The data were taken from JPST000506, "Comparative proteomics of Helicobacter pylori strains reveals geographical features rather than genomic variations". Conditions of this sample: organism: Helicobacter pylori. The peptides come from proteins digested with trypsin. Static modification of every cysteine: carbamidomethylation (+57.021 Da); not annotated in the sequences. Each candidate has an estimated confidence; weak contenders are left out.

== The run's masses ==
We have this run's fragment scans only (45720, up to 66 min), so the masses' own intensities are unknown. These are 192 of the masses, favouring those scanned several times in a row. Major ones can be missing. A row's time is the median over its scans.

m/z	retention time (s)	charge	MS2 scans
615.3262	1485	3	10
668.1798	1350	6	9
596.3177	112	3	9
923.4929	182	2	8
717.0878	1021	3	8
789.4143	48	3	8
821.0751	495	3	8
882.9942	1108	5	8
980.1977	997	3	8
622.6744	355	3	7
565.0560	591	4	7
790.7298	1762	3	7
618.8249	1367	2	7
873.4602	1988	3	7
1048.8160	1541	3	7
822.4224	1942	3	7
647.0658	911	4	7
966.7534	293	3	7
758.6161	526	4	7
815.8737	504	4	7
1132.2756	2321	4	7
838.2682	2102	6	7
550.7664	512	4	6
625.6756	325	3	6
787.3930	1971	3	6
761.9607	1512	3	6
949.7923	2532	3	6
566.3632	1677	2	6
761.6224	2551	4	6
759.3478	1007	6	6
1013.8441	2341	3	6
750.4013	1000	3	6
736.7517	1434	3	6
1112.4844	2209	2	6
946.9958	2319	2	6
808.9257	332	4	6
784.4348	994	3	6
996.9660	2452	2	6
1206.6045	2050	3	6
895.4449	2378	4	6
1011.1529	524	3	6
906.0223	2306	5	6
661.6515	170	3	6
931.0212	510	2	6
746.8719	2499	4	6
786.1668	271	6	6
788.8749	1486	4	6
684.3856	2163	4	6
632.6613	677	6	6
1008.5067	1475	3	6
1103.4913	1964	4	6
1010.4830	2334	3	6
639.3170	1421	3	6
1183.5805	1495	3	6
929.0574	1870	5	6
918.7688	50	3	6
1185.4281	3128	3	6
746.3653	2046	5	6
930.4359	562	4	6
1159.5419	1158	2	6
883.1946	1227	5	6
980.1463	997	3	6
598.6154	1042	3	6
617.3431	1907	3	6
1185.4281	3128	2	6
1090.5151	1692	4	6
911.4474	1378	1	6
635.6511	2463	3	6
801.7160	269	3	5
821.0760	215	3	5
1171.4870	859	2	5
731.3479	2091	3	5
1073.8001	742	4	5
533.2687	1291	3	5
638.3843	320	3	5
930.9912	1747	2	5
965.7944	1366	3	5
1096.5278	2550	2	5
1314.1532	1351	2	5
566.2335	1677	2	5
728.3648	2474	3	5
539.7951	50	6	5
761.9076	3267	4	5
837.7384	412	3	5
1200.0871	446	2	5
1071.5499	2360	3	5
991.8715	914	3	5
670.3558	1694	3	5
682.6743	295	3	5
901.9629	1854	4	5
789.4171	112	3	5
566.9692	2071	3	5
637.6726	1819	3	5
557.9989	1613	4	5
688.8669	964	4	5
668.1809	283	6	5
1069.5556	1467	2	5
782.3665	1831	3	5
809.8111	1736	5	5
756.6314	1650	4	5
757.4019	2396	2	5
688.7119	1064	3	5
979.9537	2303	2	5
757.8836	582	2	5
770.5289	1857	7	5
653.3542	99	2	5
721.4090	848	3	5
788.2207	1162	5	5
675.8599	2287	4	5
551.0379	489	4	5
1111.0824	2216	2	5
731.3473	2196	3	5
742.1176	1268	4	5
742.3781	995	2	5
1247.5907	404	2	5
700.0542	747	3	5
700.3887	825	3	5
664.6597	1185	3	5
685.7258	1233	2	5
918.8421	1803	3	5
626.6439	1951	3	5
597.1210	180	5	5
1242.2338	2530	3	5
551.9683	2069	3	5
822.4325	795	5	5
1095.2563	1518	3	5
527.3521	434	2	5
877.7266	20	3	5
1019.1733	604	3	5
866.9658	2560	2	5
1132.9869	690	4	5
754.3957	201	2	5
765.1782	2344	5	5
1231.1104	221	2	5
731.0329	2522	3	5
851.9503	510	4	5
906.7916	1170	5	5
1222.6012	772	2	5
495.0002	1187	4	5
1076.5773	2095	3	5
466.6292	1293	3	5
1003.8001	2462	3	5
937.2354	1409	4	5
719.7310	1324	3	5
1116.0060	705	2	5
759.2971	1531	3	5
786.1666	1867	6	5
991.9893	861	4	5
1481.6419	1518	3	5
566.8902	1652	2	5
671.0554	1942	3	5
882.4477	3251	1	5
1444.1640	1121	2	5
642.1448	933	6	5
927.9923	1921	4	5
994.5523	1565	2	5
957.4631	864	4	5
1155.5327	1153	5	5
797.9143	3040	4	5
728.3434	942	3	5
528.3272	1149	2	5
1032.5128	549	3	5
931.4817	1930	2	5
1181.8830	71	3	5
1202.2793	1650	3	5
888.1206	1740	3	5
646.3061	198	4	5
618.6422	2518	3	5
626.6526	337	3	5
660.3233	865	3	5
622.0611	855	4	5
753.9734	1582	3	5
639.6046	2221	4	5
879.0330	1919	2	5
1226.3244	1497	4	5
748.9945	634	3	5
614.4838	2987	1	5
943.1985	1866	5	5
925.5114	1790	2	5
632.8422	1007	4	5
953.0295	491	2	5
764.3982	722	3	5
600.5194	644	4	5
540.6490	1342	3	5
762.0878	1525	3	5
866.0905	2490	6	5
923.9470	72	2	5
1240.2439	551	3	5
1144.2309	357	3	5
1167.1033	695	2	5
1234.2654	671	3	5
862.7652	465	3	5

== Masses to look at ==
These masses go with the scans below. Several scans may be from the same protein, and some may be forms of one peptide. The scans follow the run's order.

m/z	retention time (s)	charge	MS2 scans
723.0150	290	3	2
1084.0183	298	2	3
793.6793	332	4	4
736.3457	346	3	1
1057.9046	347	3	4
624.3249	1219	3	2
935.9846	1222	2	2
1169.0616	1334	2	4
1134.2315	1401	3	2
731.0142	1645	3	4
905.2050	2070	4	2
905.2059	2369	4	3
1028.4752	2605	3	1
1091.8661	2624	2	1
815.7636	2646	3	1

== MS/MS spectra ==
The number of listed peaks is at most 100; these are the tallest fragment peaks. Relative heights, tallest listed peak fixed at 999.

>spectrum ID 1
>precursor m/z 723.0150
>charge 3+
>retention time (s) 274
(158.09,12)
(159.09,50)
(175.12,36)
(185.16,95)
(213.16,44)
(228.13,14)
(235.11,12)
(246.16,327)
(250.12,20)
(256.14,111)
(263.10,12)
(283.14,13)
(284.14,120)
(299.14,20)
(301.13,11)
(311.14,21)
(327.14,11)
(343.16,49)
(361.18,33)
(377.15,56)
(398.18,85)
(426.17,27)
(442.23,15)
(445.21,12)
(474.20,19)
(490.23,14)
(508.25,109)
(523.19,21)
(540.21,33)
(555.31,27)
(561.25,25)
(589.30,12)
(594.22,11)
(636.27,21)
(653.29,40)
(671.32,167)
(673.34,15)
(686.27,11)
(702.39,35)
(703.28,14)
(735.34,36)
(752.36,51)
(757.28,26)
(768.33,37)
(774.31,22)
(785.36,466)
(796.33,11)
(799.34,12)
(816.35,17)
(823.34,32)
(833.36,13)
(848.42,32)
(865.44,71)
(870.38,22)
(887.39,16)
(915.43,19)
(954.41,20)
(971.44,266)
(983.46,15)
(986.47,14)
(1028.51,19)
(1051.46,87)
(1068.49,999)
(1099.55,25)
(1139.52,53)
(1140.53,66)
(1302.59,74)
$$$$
Plausible peptides: {"LVINDFYYAPWNYFDAR": "almost certain"}
From: Vacuolating cytotoxin autotransporter (vacA, A0A286P1B9)
Annotated peaks: [(158.09, "y1-NH3+"), (159.09, "W immonium"), (175.12, "y1+"), (185.16, "a2+"), (213.16, "b2+"), (228.13, "int. IN"), (235.11, "int. YA"), (246.16, "y2+"), (256.14, "int. PW-CO"), (263.10, "int. DF"), (283.14, "int. FY-CO"), (284.14, "int. PW"), (299.14, "int. YY-CO"), (301.13, "int. WN"), (311.14, "int. FY"), (327.14, "int. YY"), (343.16, "int. IND"), (361.18, "y3+"), (377.15, "int. NDF"), (398.18, "int. PWN"), (426.17, "int. DFY"), (442.23, "int. VIND"), (474.20, "int. FYY"), (490.23, "int. INDF"), (508.25, "y4+"), (540.21, "int. NDFY"), (555.31, "b5+"), (561.25, "int. PWNY"), (671.32, "y5+"), (702.39, "b6+"), (768.33, "y6-NH3+"), (785.36, "y6+"), (823.34, "int. PWNYFD"), (848.42, "b7-NH3+"), (865.44, "b7+"), (954.41, "y7-NH3+"), (971.44, "y7+"), (1028.51, "b8+"), (1051.46, "y8-NH3+"), (1068.49, "y8+"), (1099.55, "b9+"), (1139.52, "y9+"), (1140.53, "y9+ isotope"), (1302.59, "y10+")]

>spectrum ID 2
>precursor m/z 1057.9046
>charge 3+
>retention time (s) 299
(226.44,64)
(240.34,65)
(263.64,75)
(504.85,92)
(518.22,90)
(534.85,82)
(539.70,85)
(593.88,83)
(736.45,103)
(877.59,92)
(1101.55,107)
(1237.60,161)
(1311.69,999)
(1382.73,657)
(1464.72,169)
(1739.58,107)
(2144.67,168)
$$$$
Plausible peptides: {"NIPQALVDQLEEGGILVAPIQENNEQVIK": "about even"}
From: a variant or close relative of Protein-L-isoaspartate O-methyltransferase (pcm, P56133), if the peptide is right
Annotated peaks: [(736.45, "b7+"), (1101.55, "y9+"), (1311.69, "y11+"), (1382.73, "y12+"), (1464.72, "b14+")]

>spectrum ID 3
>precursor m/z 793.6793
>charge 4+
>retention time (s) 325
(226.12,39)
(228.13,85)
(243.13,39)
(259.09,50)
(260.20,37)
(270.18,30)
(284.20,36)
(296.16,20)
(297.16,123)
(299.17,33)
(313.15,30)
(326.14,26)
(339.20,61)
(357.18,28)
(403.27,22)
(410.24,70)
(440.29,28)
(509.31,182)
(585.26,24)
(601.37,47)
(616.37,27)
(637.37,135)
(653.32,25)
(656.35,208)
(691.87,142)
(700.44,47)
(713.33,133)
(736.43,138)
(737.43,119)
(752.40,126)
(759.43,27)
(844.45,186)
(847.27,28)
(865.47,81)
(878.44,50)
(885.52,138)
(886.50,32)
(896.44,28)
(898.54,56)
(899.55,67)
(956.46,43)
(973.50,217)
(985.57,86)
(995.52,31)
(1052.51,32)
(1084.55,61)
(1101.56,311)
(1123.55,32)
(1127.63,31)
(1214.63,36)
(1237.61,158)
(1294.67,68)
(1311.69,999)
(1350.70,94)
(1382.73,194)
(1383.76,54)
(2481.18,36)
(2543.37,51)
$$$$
Plausible peptides: {"NIPQALVDQLEEGGILVAPIQENNEQVIK": "highly likely"}
From: a variant or close relative of Protein-L-isoaspartate O-methyltransferase (pcm, P56133)
Annotated peaks: [(226.12, "int. PQ"), (228.13, "b2+"), (243.13, "int. LE"), (259.09, "int. EE"), (260.20, "y2+"), (284.20, "int. ALV"), (297.16, "int. PQA"), (339.20, "int. IPQ"), (357.18, "int. DQL"), (410.24, "int. IPQA"), (509.31, "int. PQALV"), (616.37, "y5+"), (637.37, "b6+"), (656.35, "y11++"), (691.87, "y12++"), (736.43, "b7+"), (844.45, "y7+"), (956.46, "y8-NH3+"), (973.50, "y8+"), (1101.56, "y9+"), (1214.63, "y10+"), (1294.67, "y11-NH3+"), (1311.69, "y11+"), (1350.70, "b12+"), (1382.73, "y12+")]

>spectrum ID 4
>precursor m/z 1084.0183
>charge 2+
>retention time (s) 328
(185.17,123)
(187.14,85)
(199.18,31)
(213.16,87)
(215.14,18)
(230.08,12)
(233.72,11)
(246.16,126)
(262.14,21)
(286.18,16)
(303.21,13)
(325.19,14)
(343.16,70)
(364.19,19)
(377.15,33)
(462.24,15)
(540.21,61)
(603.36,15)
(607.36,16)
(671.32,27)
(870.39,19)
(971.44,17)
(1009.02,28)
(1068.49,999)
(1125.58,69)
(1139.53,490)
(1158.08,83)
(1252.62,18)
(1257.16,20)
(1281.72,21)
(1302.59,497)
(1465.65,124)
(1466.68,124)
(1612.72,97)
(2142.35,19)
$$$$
Same neutral mass as scan 1, in a different charge state. Shared peaks include that scan's b2+, y2+, y5+, y7+, y8+, y9+ and y10+.
Plausible peptides: {"LVINDFYYAPWNYFDAR": "almost certain"}
From: Vacuolating cytotoxin autotransporter (vacA, A0A286P1B9)
Annotated peaks: [(185.17, "a2+"), (213.16, "b2+"), (230.08, "int. ND"), (246.16, "y2+"), (343.16, "int. IND"), (377.15, "int. NDF"), (540.21, "int. NDFY"), (671.32, "y5+"), (971.44, "y7+"), (1068.49, "y8+"), (1139.53, "y9+"), (1302.59, "y10+"), (1465.65, "y11+"), (1612.72, "y12+")]

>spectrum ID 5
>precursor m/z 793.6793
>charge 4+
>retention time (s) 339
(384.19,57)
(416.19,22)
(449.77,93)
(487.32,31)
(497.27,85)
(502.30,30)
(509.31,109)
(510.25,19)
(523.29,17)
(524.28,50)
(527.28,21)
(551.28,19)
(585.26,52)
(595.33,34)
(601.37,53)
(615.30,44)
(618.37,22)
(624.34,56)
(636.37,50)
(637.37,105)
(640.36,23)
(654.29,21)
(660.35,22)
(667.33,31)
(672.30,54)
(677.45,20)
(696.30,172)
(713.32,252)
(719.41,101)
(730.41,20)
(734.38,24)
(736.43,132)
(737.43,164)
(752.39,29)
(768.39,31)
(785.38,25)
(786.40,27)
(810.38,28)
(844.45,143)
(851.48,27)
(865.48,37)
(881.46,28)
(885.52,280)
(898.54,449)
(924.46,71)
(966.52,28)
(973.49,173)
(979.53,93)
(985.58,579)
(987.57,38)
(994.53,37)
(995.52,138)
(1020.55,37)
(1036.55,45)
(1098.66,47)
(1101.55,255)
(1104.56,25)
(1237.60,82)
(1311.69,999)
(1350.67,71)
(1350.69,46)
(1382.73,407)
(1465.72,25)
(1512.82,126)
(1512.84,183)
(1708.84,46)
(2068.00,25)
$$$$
The same precursor as scan 3 and at about the same time. Shared peaks include that scan's b6+, b7+, b12+, y7+, y8+, y9+, y11+ and y12+.
Plausible peptides: {"NIPQALVDQLEEGGILVAPIQENNEQVIK": "highly likely"}
From: a variant or close relative of Protein-L-isoaspartate O-methyltransferase (pcm, P56133)
Annotated peaks: [(487.32, "y4+"), (509.31, "int. PQALV"), (524.28, "b5+"), (551.28, "y9++"), (624.34, "int. PQALVD"), (637.37, "b6+"), (719.41, "b7-NH3+"), (730.41, "y6+"), (736.43, "b7+"), (844.45, "y7+"), (973.49, "y8+"), (979.53, "b9+"), (1101.55, "y9+"), (1311.69, "y11+"), (1350.69, "b12+"), (1382.73, "y12+")]

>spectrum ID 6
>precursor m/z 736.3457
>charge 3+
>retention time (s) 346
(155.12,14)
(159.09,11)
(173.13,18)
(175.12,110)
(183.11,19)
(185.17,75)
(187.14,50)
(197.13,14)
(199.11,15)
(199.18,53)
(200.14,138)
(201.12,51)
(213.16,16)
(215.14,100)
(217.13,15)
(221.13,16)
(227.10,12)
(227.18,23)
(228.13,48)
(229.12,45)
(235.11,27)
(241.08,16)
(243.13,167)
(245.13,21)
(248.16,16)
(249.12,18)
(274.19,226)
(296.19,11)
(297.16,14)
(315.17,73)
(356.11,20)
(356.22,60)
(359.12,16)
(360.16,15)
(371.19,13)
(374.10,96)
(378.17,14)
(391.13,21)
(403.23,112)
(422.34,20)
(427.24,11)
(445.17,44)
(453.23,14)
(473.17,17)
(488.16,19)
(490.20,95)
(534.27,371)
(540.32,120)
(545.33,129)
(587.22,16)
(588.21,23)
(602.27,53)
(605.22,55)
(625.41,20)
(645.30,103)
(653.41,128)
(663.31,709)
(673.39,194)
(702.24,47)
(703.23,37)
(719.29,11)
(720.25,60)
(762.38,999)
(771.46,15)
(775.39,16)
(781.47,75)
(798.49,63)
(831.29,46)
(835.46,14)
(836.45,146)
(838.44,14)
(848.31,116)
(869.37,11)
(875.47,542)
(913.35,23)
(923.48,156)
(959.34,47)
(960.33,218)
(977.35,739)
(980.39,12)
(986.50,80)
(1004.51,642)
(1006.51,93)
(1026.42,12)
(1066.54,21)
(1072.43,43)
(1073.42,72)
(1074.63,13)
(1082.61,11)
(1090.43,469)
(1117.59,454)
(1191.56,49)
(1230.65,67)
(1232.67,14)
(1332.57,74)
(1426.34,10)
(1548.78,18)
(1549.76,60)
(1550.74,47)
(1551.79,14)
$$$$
Plausible peptides: {"QDM[Oxidation]VDDQELLELVEMEVR": "almost certain"}
From: Elongation factor Tu (tuf, P56003)
Annotated peaks: [(175.12, "y1+"), (185.17, "int. LV-CO"), (199.18, "int. LL-CO"), (201.12, "int. VE-CO"), (213.16, "int. LV"), (215.14, "int. EL-CO"), (227.18, "int. LL"), (229.12, "int. VE"), (243.13, "int. EL"), (274.19, "y2+"), (356.22, "int. ELL"), (359.12, "int. DDQ"), (360.16, "int. VEM"), (371.19, "int. QEL"), (374.10, "b3-NH3+"), (391.13, "b3+"), (403.23, "y3+"), (473.17, "b4-NH3+"), (488.16, "int. DDQE"), (490.20, "b4+"), (534.27, "y4+"), (587.22, "b5-H2O+"), (605.22, "b5+"), (645.30, "y5-H2O+"), (663.31, "y5+"), (702.24, "b6-H2O+"), (720.25, "b6+"), (762.38, "y6+"), (831.29, "b7-NH3+"), (848.31, "b7+"), (875.47, "y7+"), (913.35, "b8-CH4SO+"), (959.34, "b8-H2O+"), (960.33, "b8-NH3+"), (977.35, "b8+"), (986.50, "y8-H2O+"), (1004.51, "y8+"), (1072.43, "b9-H2O+"), (1073.42, "b9-NH3+"), (1090.43, "b9+"), (1117.59, "y9+"), (1332.57, "b11+")]

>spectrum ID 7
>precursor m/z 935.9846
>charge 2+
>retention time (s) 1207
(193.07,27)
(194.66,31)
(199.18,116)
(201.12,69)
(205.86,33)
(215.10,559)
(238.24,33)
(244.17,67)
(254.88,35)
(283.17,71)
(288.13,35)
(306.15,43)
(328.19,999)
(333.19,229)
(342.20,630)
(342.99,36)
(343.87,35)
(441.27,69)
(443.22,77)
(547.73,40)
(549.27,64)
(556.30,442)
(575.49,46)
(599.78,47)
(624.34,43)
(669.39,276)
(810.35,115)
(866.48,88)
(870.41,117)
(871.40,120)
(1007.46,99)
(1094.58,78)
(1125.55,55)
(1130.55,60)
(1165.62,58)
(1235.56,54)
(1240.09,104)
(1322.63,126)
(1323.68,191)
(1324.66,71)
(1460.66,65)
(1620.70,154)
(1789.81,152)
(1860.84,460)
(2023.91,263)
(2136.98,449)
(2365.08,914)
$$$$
Plausible peptides: {"FASLESAAEVLYQFAPK": "highly likely"}
From: Vacuolating cytotoxin autotransporter (vacA, A0A286P1B9)
Annotated peaks: [(244.17, "y2+"), (288.13, "b3-H2O+"), (306.15, "b3+"), (866.48, "y7+"), (1094.58, "y9+"), (1165.62, "y10+"), (1323.68, "y12+")]
Probable second peptide in the scan: DVLIDILYAGICHSDIHSAYSEWK [z=3] - b2+ 215.10, b3+ 328.19, y2+ 333.19, b4+ 441.27, y4+ 549.27, y8+ 1007.46, y18+ 2136.98, y20+ 2365.08

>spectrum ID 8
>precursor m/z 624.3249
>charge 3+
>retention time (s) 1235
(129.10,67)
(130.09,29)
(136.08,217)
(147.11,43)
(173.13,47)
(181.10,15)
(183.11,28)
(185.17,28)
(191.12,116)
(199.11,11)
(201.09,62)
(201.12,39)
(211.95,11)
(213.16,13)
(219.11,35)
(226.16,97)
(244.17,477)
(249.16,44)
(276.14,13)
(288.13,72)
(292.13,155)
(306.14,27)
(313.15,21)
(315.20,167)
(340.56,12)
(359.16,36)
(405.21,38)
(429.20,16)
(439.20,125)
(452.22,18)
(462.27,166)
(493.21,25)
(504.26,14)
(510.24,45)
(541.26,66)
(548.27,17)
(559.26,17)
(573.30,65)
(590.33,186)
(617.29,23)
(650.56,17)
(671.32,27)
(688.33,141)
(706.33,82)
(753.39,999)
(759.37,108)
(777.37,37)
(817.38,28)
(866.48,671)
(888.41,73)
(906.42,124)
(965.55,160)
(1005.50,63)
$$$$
Same neutral mass as scan 7, in a different charge state and at about the same time. Recurring here: scan 7's b3+, y2+ and y7+.
Plausible peptides: {"FASLESAAEVLYQFAPK": "almost certain"}
From: Vacuolating cytotoxin autotransporter (vacA, A0A286P1B9)
Annotated peaks: [(129.10, "y1-H2O+"), (130.09, "y1-NH3+"), (136.08, "Y immonium"), (147.11, "y1+"), (173.13, "int. SL-CO"), (183.11, "int. SL-H2O"), (185.17, "int. VL-CO"), (191.12, "a2+"), (201.09, "int. AE"), (201.12, "int. SL"), (213.16, "int. VL"), (219.11, "b2+"), (226.16, "y2-H2O+"), (244.17, "y2+"), (276.14, "int. QF"), (288.13, "b3-H2O+"), (292.13, "int. YQ"), (306.14, "b3+"), (315.20, "y3+"), (405.21, "int. LYQ"), (439.20, "int. YQF"), (462.27, "y4+"), (548.27, "b5+"), (573.30, "y5-NH3+"), (590.33, "y5+"), (617.29, "b6-H2O+"), (688.33, "b7-H2O+"), (753.39, "y6+"), (759.37, "b8-H2O+"), (866.48, "y7+"), (888.41, "b9-H2O+"), (906.42, "b9+"), (965.55, "y8+"), (1005.50, "b10+")]

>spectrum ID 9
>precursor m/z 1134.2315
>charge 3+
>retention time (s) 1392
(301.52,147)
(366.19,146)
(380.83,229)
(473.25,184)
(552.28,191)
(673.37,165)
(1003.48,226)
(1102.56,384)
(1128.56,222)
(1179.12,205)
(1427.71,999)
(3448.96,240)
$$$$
Plausible peptides: {"KQGVLNM[Oxidation]DTPLTTAETASVFSEMLFFEHLK": "about even"}
From: M3 family oligoendopeptidase (F7218_01730, A0A7K1NZH6), if the peptide is right
Annotated peaks: [(673.37, "y5+"), (1003.48, "b9+"), (1128.56, "parent-NH3+++"), (1427.71, "y11+")]

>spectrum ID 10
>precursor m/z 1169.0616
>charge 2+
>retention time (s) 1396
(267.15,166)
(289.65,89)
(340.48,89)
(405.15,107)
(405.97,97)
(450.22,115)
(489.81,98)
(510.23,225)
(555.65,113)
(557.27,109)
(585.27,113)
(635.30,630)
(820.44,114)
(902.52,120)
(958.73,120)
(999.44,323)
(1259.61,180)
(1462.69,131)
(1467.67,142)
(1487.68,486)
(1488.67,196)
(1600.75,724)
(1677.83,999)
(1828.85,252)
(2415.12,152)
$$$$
Plausible peptides: {"GAAFYQVINNFINSYGQDTSK": "highly likely"}
From: Heme transporter BhuA (bhuA_1, A0AAD1DAA1)
Annotated peaks: [(450.22, "y4+"), (510.23, "b5+"), (635.30, "y6+"), (999.44, "y9+"), (1259.61, "y11+"), (1487.68, "y13+"), (1600.75, "y14+")]

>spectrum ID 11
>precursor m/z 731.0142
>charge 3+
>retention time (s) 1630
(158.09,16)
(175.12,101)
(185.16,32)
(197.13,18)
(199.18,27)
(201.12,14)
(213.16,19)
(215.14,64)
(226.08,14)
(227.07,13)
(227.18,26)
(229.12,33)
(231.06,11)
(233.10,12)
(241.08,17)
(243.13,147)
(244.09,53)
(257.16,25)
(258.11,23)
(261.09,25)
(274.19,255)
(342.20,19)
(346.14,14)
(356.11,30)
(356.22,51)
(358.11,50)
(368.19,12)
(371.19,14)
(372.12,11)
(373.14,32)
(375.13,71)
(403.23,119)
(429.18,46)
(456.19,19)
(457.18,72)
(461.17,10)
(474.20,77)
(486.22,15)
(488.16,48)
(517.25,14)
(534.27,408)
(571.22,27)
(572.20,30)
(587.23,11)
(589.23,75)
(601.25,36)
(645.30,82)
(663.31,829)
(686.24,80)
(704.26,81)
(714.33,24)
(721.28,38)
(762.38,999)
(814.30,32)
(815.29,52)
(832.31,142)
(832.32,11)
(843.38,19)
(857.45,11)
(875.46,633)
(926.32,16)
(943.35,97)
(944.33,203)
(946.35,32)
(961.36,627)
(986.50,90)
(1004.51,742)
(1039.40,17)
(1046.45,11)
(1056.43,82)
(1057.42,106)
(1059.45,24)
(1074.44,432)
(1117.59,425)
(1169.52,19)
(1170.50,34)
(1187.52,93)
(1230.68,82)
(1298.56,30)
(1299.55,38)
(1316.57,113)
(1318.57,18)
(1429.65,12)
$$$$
Compared with scan 6, this peptide measures about 15.99 Da lighter. Recurring here: that scan's y2+, y3+, y4+, y5+, y6+, y7+, y8+ and y9+. Shifted by that mass: scan 6's b3+ to 375.13, b4+ to 474.20, b5+ to 589.23, b6+ to 704.26, b7+ to 832.31.
Plausible peptides: {"QDMVDDQELLELVEMEVR": "almost certain"}
From: Elongation factor Tu (tuf, P56003)
Annotated peaks: [(158.09, "y1-NH3+"), (175.12, "y1+"), (185.16, "int. LV-CO"), (199.18, "int. LL-CO"), (201.12, "int. VE-CO"), (213.16, "int. LV"), (215.14, "int. EL-CO"), (226.08, "b2-H2O+"), (227.07, "b2-NH3+"), (227.18, "int. LL"), (229.12, "int. VE"), (231.06, "int. DD"), (233.10, "int. EM-CO"), (243.13, "int. EL"), (244.09, "b2+"), (257.16, "y2-NH3+"), (258.11, "int. QE"), (261.09, "int. EM"), (274.19, "y2+"), (342.20, "int. ELV"), (346.14, "int. DMV"), (356.22, "int. ELL"), (358.11, "b3-NH3+"), (371.19, "int. QEL"), (373.14, "int. DQE"), (375.13, "b3+"), (403.23, "y3+"), (456.19, "b4-H2O+"), (457.18, "b4-NH3+"), (461.17, "int. DMVD"), (474.20, "b4+"), (486.22, "int. DQEL"), (488.16, "int. DDQE"), (517.25, "y4-NH3+"), (534.27, "y4+"), (571.22, "b5-H2O+"), (572.20, "b5-NH3+"), (589.23, "b5+"), (645.30, "y5-H2O+"), (663.31, "y5+"), (686.24, "b6-H2O+"), (704.26, "b6+"), (762.38, "y6+"), (814.30, "b7-H2O+"), (815.29, "b7-NH3+"), (832.31, "b7+"), (857.45, "y7-H2O+"), (875.46, "y7+"), (943.35, "b8-H2O+"), (944.33, "b8-NH3+"), (961.36, "b8+"), (986.50, "y8-H2O+"), (1004.51, "y8+"), (1046.45, "a9+"), (1056.43, "b9-H2O+"), (1057.42, "b9-NH3+"), (1074.44, "b9+"), (1117.59, "y9+"), (1169.52, "b10-H2O+"), (1170.50, "b10-NH3+"), (1187.52, "b10+"), (1230.68, "y10+"), (1298.56, "b11-H2O+"), (1299.55, "b11-NH3+"), (1316.57, "b11+"), (1429.65, "b12+")]

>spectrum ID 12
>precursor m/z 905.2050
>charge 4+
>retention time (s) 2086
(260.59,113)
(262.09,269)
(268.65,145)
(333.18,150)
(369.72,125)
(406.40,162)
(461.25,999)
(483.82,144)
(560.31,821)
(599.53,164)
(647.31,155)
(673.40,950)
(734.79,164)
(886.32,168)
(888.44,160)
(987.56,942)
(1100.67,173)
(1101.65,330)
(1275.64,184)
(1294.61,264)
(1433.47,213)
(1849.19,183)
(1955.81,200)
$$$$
Plausible peptides: {"NM[Oxidation]PQNSHAIGNIIGGFM[Oxidation]QANYNILSNLIVGAGTR": "about even"}
From: a variant or close relative of Heme transporter BhuA (bhuA_1, A0AAD1DAA1), if the peptide is right
Annotated peaks: [(262.09, "b2+"), (333.18, "y3+"), (461.25, "y5+"), (560.31, "y6+"), (673.40, "y7+"), (987.56, "y10+")]

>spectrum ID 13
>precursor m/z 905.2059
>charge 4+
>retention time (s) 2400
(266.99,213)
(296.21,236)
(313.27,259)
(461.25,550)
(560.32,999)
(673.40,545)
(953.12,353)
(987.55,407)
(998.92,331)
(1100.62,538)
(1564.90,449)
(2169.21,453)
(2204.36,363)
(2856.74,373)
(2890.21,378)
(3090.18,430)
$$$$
Plausible peptides: {"NM[Oxidation]PQNSHAIGNIIGGFM[Oxidation]QANYNILSNLIVGAGTR": "about even"}
From: a variant or close relative of Heme transporter BhuA (bhuA_1, A0AAD1DAA1), if the peptide is right
Annotated peaks: [(461.25, "y5+"), (560.32, "y6+"), (673.40, "y7+"), (987.55, "y10+"), (1100.62, "y11+")]

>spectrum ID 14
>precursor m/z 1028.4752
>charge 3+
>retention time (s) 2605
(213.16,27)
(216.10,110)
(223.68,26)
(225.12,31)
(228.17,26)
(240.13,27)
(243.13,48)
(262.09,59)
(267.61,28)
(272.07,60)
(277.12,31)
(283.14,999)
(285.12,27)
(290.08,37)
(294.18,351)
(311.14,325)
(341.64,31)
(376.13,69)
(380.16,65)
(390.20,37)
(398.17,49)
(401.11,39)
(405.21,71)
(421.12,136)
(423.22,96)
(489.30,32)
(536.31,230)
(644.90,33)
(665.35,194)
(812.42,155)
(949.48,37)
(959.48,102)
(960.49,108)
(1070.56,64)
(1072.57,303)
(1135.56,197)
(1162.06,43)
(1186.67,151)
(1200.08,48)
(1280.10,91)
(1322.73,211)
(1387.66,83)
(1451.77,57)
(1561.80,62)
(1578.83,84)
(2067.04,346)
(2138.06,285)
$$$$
Plausible peptides: {"FYSQCEMACTNIQQHLLFFEIEFK": "almost certain"}
From: M3 family oligoendopeptidase (F7218_01730, A0A7K1NZH6)
Annotated peaks: [(216.10, "int. SQ"), (225.12, "int. EI-H2O"), (243.13, "int. EI"), (262.09, "int. CT"), (272.07, "int. CE-H2O"), (277.12, "int. FE"), (283.14, "a2+"), (290.08, "int. CE"), (294.18, "y2+"), (311.14, "b2+"), (376.13, "int. SQC"), (380.16, "b3-H2O+"), (390.20, "int. FEI"), (398.17, "b3+"), (405.21, "y3-H2O+"), (421.12, "int. CEM"), (423.22, "y3+"), (536.31, "y4+"), (665.35, "y5+"), (812.42, "y6+"), (959.48, "y7+"), (960.49, "y7+ isotope"), (1072.57, "y8+"), (1322.73, "y10+"), (1561.80, "y12-NH3+"), (1578.83, "y12+"), (2067.04, "y16+"), (2138.06, "y17+")]

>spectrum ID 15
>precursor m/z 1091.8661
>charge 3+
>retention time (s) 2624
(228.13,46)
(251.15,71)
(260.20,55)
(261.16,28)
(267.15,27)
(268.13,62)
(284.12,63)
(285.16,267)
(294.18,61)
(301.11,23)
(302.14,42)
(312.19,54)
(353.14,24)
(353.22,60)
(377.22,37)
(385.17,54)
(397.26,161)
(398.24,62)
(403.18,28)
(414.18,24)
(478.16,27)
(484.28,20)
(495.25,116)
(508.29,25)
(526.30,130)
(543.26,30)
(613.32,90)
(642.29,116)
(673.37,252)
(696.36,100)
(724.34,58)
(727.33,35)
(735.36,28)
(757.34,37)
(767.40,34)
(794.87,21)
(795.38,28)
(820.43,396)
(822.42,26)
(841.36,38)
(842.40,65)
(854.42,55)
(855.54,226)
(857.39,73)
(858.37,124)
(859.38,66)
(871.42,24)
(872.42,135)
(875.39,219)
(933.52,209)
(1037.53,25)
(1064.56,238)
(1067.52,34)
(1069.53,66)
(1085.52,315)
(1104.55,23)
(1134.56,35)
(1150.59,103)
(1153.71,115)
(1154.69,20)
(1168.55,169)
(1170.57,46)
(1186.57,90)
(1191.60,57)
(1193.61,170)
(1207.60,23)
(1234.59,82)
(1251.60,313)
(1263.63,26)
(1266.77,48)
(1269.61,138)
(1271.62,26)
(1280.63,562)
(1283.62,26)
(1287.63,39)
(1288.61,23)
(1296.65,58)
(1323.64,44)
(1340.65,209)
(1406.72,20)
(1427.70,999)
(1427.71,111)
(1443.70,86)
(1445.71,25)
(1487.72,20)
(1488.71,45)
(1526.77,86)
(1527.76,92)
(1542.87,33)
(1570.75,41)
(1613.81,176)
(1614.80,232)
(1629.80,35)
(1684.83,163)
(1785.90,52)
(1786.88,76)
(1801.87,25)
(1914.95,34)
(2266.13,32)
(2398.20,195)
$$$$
Plausible peptides: {"QGVLNM[Oxidation]DTPLTTAETASVFSEMLFFEHLK isolated at M+1": "almost certain"}
From: M3 family oligoendopeptidase (F7218_01730, A0A7K1NZH6)
Annotated peaks: [(228.13, "int. LN"), (251.15, "int. HL"), (260.20, "y2+"), (267.15, "b3-H2O+"), (268.13, "b3-NH3+"), (284.12, "int. TAE-H2O"), (285.16, "b3+"), (294.18, "int. TPL-H2O"), (302.14, "int. TAE"), (312.19, "int. TPL"), (397.26, "y3+"), (398.24, "b4+"), (403.18, "int. TTAE"), (414.18, "int. FEH"), (478.16, "int. NM[Oxidation]DT"), (484.28, "int. PLTTA"), (495.25, "b5-NH3+"), (508.29, "y4-H2O+"), (526.30, "y4+"), (613.32, "int. PLTTAE"), (642.29, "b6-NH3+"), (673.37, "y5+"), (820.43, "y6+"), (857.39, "b8-H2O+"), (858.37, "b8-NH3+"), (875.39, "b8+"), (933.52, "y7+"), (1064.56, "y8+"), (1067.52, "b10-H2O+"), (1085.52, "b10+"), (1168.55, "b11-H2O+"), (1186.57, "b11+"), (1193.61, "y9+"), (1269.61, "b12-H2O+"), (1280.63, "y10+"), (1287.63, "b12+"), (1340.65, "b13-H2O+"), (1427.70, "y11+"), (1487.72, "b14+"), (1488.71, "b14+ isotope"), (1526.77, "y12+"), (1527.76, "y12+ isotope"), (1570.75, "b15-H2O+"), (1613.81, "y13+"), (1614.80, "y13+ isotope"), (1684.83, "y14+"), (1785.90, "y15+"), (1914.95, "y16+"), (2398.20, "y21+")]

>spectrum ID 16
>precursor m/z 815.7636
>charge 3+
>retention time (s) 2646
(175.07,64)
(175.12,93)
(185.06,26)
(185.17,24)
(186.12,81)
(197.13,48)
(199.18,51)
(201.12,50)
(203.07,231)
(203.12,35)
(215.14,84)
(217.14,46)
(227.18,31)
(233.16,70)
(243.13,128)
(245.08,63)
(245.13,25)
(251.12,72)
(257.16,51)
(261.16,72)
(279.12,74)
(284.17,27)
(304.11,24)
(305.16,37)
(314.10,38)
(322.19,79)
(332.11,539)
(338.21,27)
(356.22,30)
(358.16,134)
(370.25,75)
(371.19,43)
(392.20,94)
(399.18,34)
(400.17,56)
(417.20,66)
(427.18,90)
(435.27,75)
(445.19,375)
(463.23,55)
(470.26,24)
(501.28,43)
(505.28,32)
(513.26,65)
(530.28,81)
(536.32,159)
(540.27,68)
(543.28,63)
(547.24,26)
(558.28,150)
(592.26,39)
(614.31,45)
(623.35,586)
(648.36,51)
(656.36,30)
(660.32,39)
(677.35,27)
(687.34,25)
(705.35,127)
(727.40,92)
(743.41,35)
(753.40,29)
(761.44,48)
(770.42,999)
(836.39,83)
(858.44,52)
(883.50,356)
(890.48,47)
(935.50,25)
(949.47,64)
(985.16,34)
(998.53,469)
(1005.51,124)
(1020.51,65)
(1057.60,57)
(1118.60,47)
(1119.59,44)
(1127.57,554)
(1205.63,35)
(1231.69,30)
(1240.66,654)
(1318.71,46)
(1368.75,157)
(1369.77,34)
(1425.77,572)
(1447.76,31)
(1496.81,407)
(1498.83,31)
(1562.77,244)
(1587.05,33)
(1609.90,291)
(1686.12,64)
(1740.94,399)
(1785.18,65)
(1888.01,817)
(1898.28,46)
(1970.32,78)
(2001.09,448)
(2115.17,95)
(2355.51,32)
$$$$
Plausible peptides: {"SDELLFMLAGKLEDIFSTLFR": "almost certain"}
From: M3 family oligoendopeptidase (F7218_01730, A0A7K1NZH6)
Annotated peaks: [(175.07, "a2+"), (175.12, "y1+"), (185.06, "b2-H2O+"), (186.12, "int. GK"), (197.13, "int. TL-H2O"), (199.18, "int. LL-CO"), (203.07, "b2+"), (215.14, "int. TL"), (217.14, "int. ML-CO"), (227.18, "int. LL"), (233.16, "int. LF-CO"), (243.13, "int. EL"), (245.08, "int. DE"), (245.13, "int. ML"), (251.12, "int. FM-CO"), (257.16, "int. AGK"), (261.16, "int. LF"), (279.12, "int. FM"), (304.11, "a3+"), (305.16, "y2-NH3+"), (314.10, "b3-H2O+"), (322.19, "y2+"), (332.11, "b3+"), (338.21, "int. ELL-H2O"), (356.22, "int. ELL"), (358.16, "int. DEL"), (370.25, "int. LAGK"), (392.20, "int. LFM"), (417.20, "a4+"), (427.18, "b4-H2O+"), (435.27, "y3+"), (445.19, "b4+"), (463.23, "int. FMLA"), (505.28, "int. LLFM"), (530.28, "a5+"), (536.32, "y4+"), (540.27, "b5-H2O+"), (558.28, "b5+"), (623.35, "y5+"), (677.35, "a6+"), (687.34, "b6-H2O+"), (705.35, "b6+"), (753.40, "y6-NH3+"), (770.42, "y6+"), (836.39, "b7+"), (883.50, "y7+"), (935.50, "y16-H2O++"), (949.47, "b8+"), (998.53, "y8+"), (1020.51, "b9+"), (1127.57, "y9+"), (1205.63, "b11+"), (1240.66, "y10+"), (1318.71, "b12+"), (1368.75, "y11+"), (1425.77, "y12+"), (1447.76, "b13+"), (1496.81, "y13+"), (1562.77, "b14+"), (1609.90, "y14+"), (1740.94, "y15+"), (1888.01, "y16+"), (2001.09, "y17+")]

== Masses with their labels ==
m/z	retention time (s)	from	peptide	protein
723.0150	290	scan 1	LVINDFYYAPWNYFDAR	vacA
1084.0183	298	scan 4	LVINDFYYAPWNYFDAR	vacA
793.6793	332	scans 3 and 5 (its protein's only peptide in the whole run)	NIPQALVDQLEEGGILVAPIQENNEQVIK	a variant or close relative of pcm (rests on one peptide)
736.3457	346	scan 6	QDM[Oxidation]VDDQELLELVEMEVR	tuf
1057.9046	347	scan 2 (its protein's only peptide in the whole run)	NIPQALVDQLEEGGILVAPIQENNEQVIK (uncertain)	a variant or close relative of pcm, if the peptide is right (rests on one peptide)
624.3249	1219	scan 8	FASLESAAEVLYQFAPK	vacA
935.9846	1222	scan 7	FASLESAAEVLYQFAPK	vacA
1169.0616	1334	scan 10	GAAFYQVINNFINSYGQDTSK	Heme transporter BhuA (A0AAD1DAA1)
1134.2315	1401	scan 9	KQGVLNM[Oxidation]DTPLTTAETASVFSEMLFFEHLK (uncertain)	M3 family oligoendopeptidase (A0A7K1NZH6), if the peptide is right
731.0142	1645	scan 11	QDMVDDQELLELVEMEVR	tuf
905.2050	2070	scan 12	NM[Oxidation]PQNSHAIGNIIGGFM[Oxidation]QANYNILSNLIVGAGTR (uncertain)	a variant or close relative of Heme transporter BhuA (A0AAD1DAA1), if the peptide is right
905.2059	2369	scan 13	NM[Oxidation]PQNSHAIGNIIGGFM[Oxidation]QANYNILSNLIVGAGTR (uncertain)	a variant or close relative of Heme transporter BhuA (A0AAD1DAA1), if the peptide is right
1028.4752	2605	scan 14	FYSQCEMACTNIQQHLLFFEIEFK	M3 family oligoendopeptidase (A0A7K1NZH6)
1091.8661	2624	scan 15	QGVLNM[Oxidation]DTPLTTAETASVFSEMLFFEHLK isolated at M+1	M3 family oligoendopeptidase (A0A7K1NZH6)
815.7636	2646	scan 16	SDELLFMLAGKLEDIFSTLFR	M3 family oligoendopeptidase (A0A7K1NZH6)

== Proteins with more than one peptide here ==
- Scans 1, 4, 7 and 8: 2 peptides of Vacuolating cytotoxin autotransporter (vacA, A0A286P1B9). These scans cover residues 608-624 and 1007-1023 of its 1296 residues.
- Scans 14, 15 and 16: 3 peptides of M3 family oligoendopeptidase (F7218_01730, A0A7K1NZH6). These scans cover residues 82-105, 382-410 and 415-435 of its 578 residues. Scan 9 may belong here too.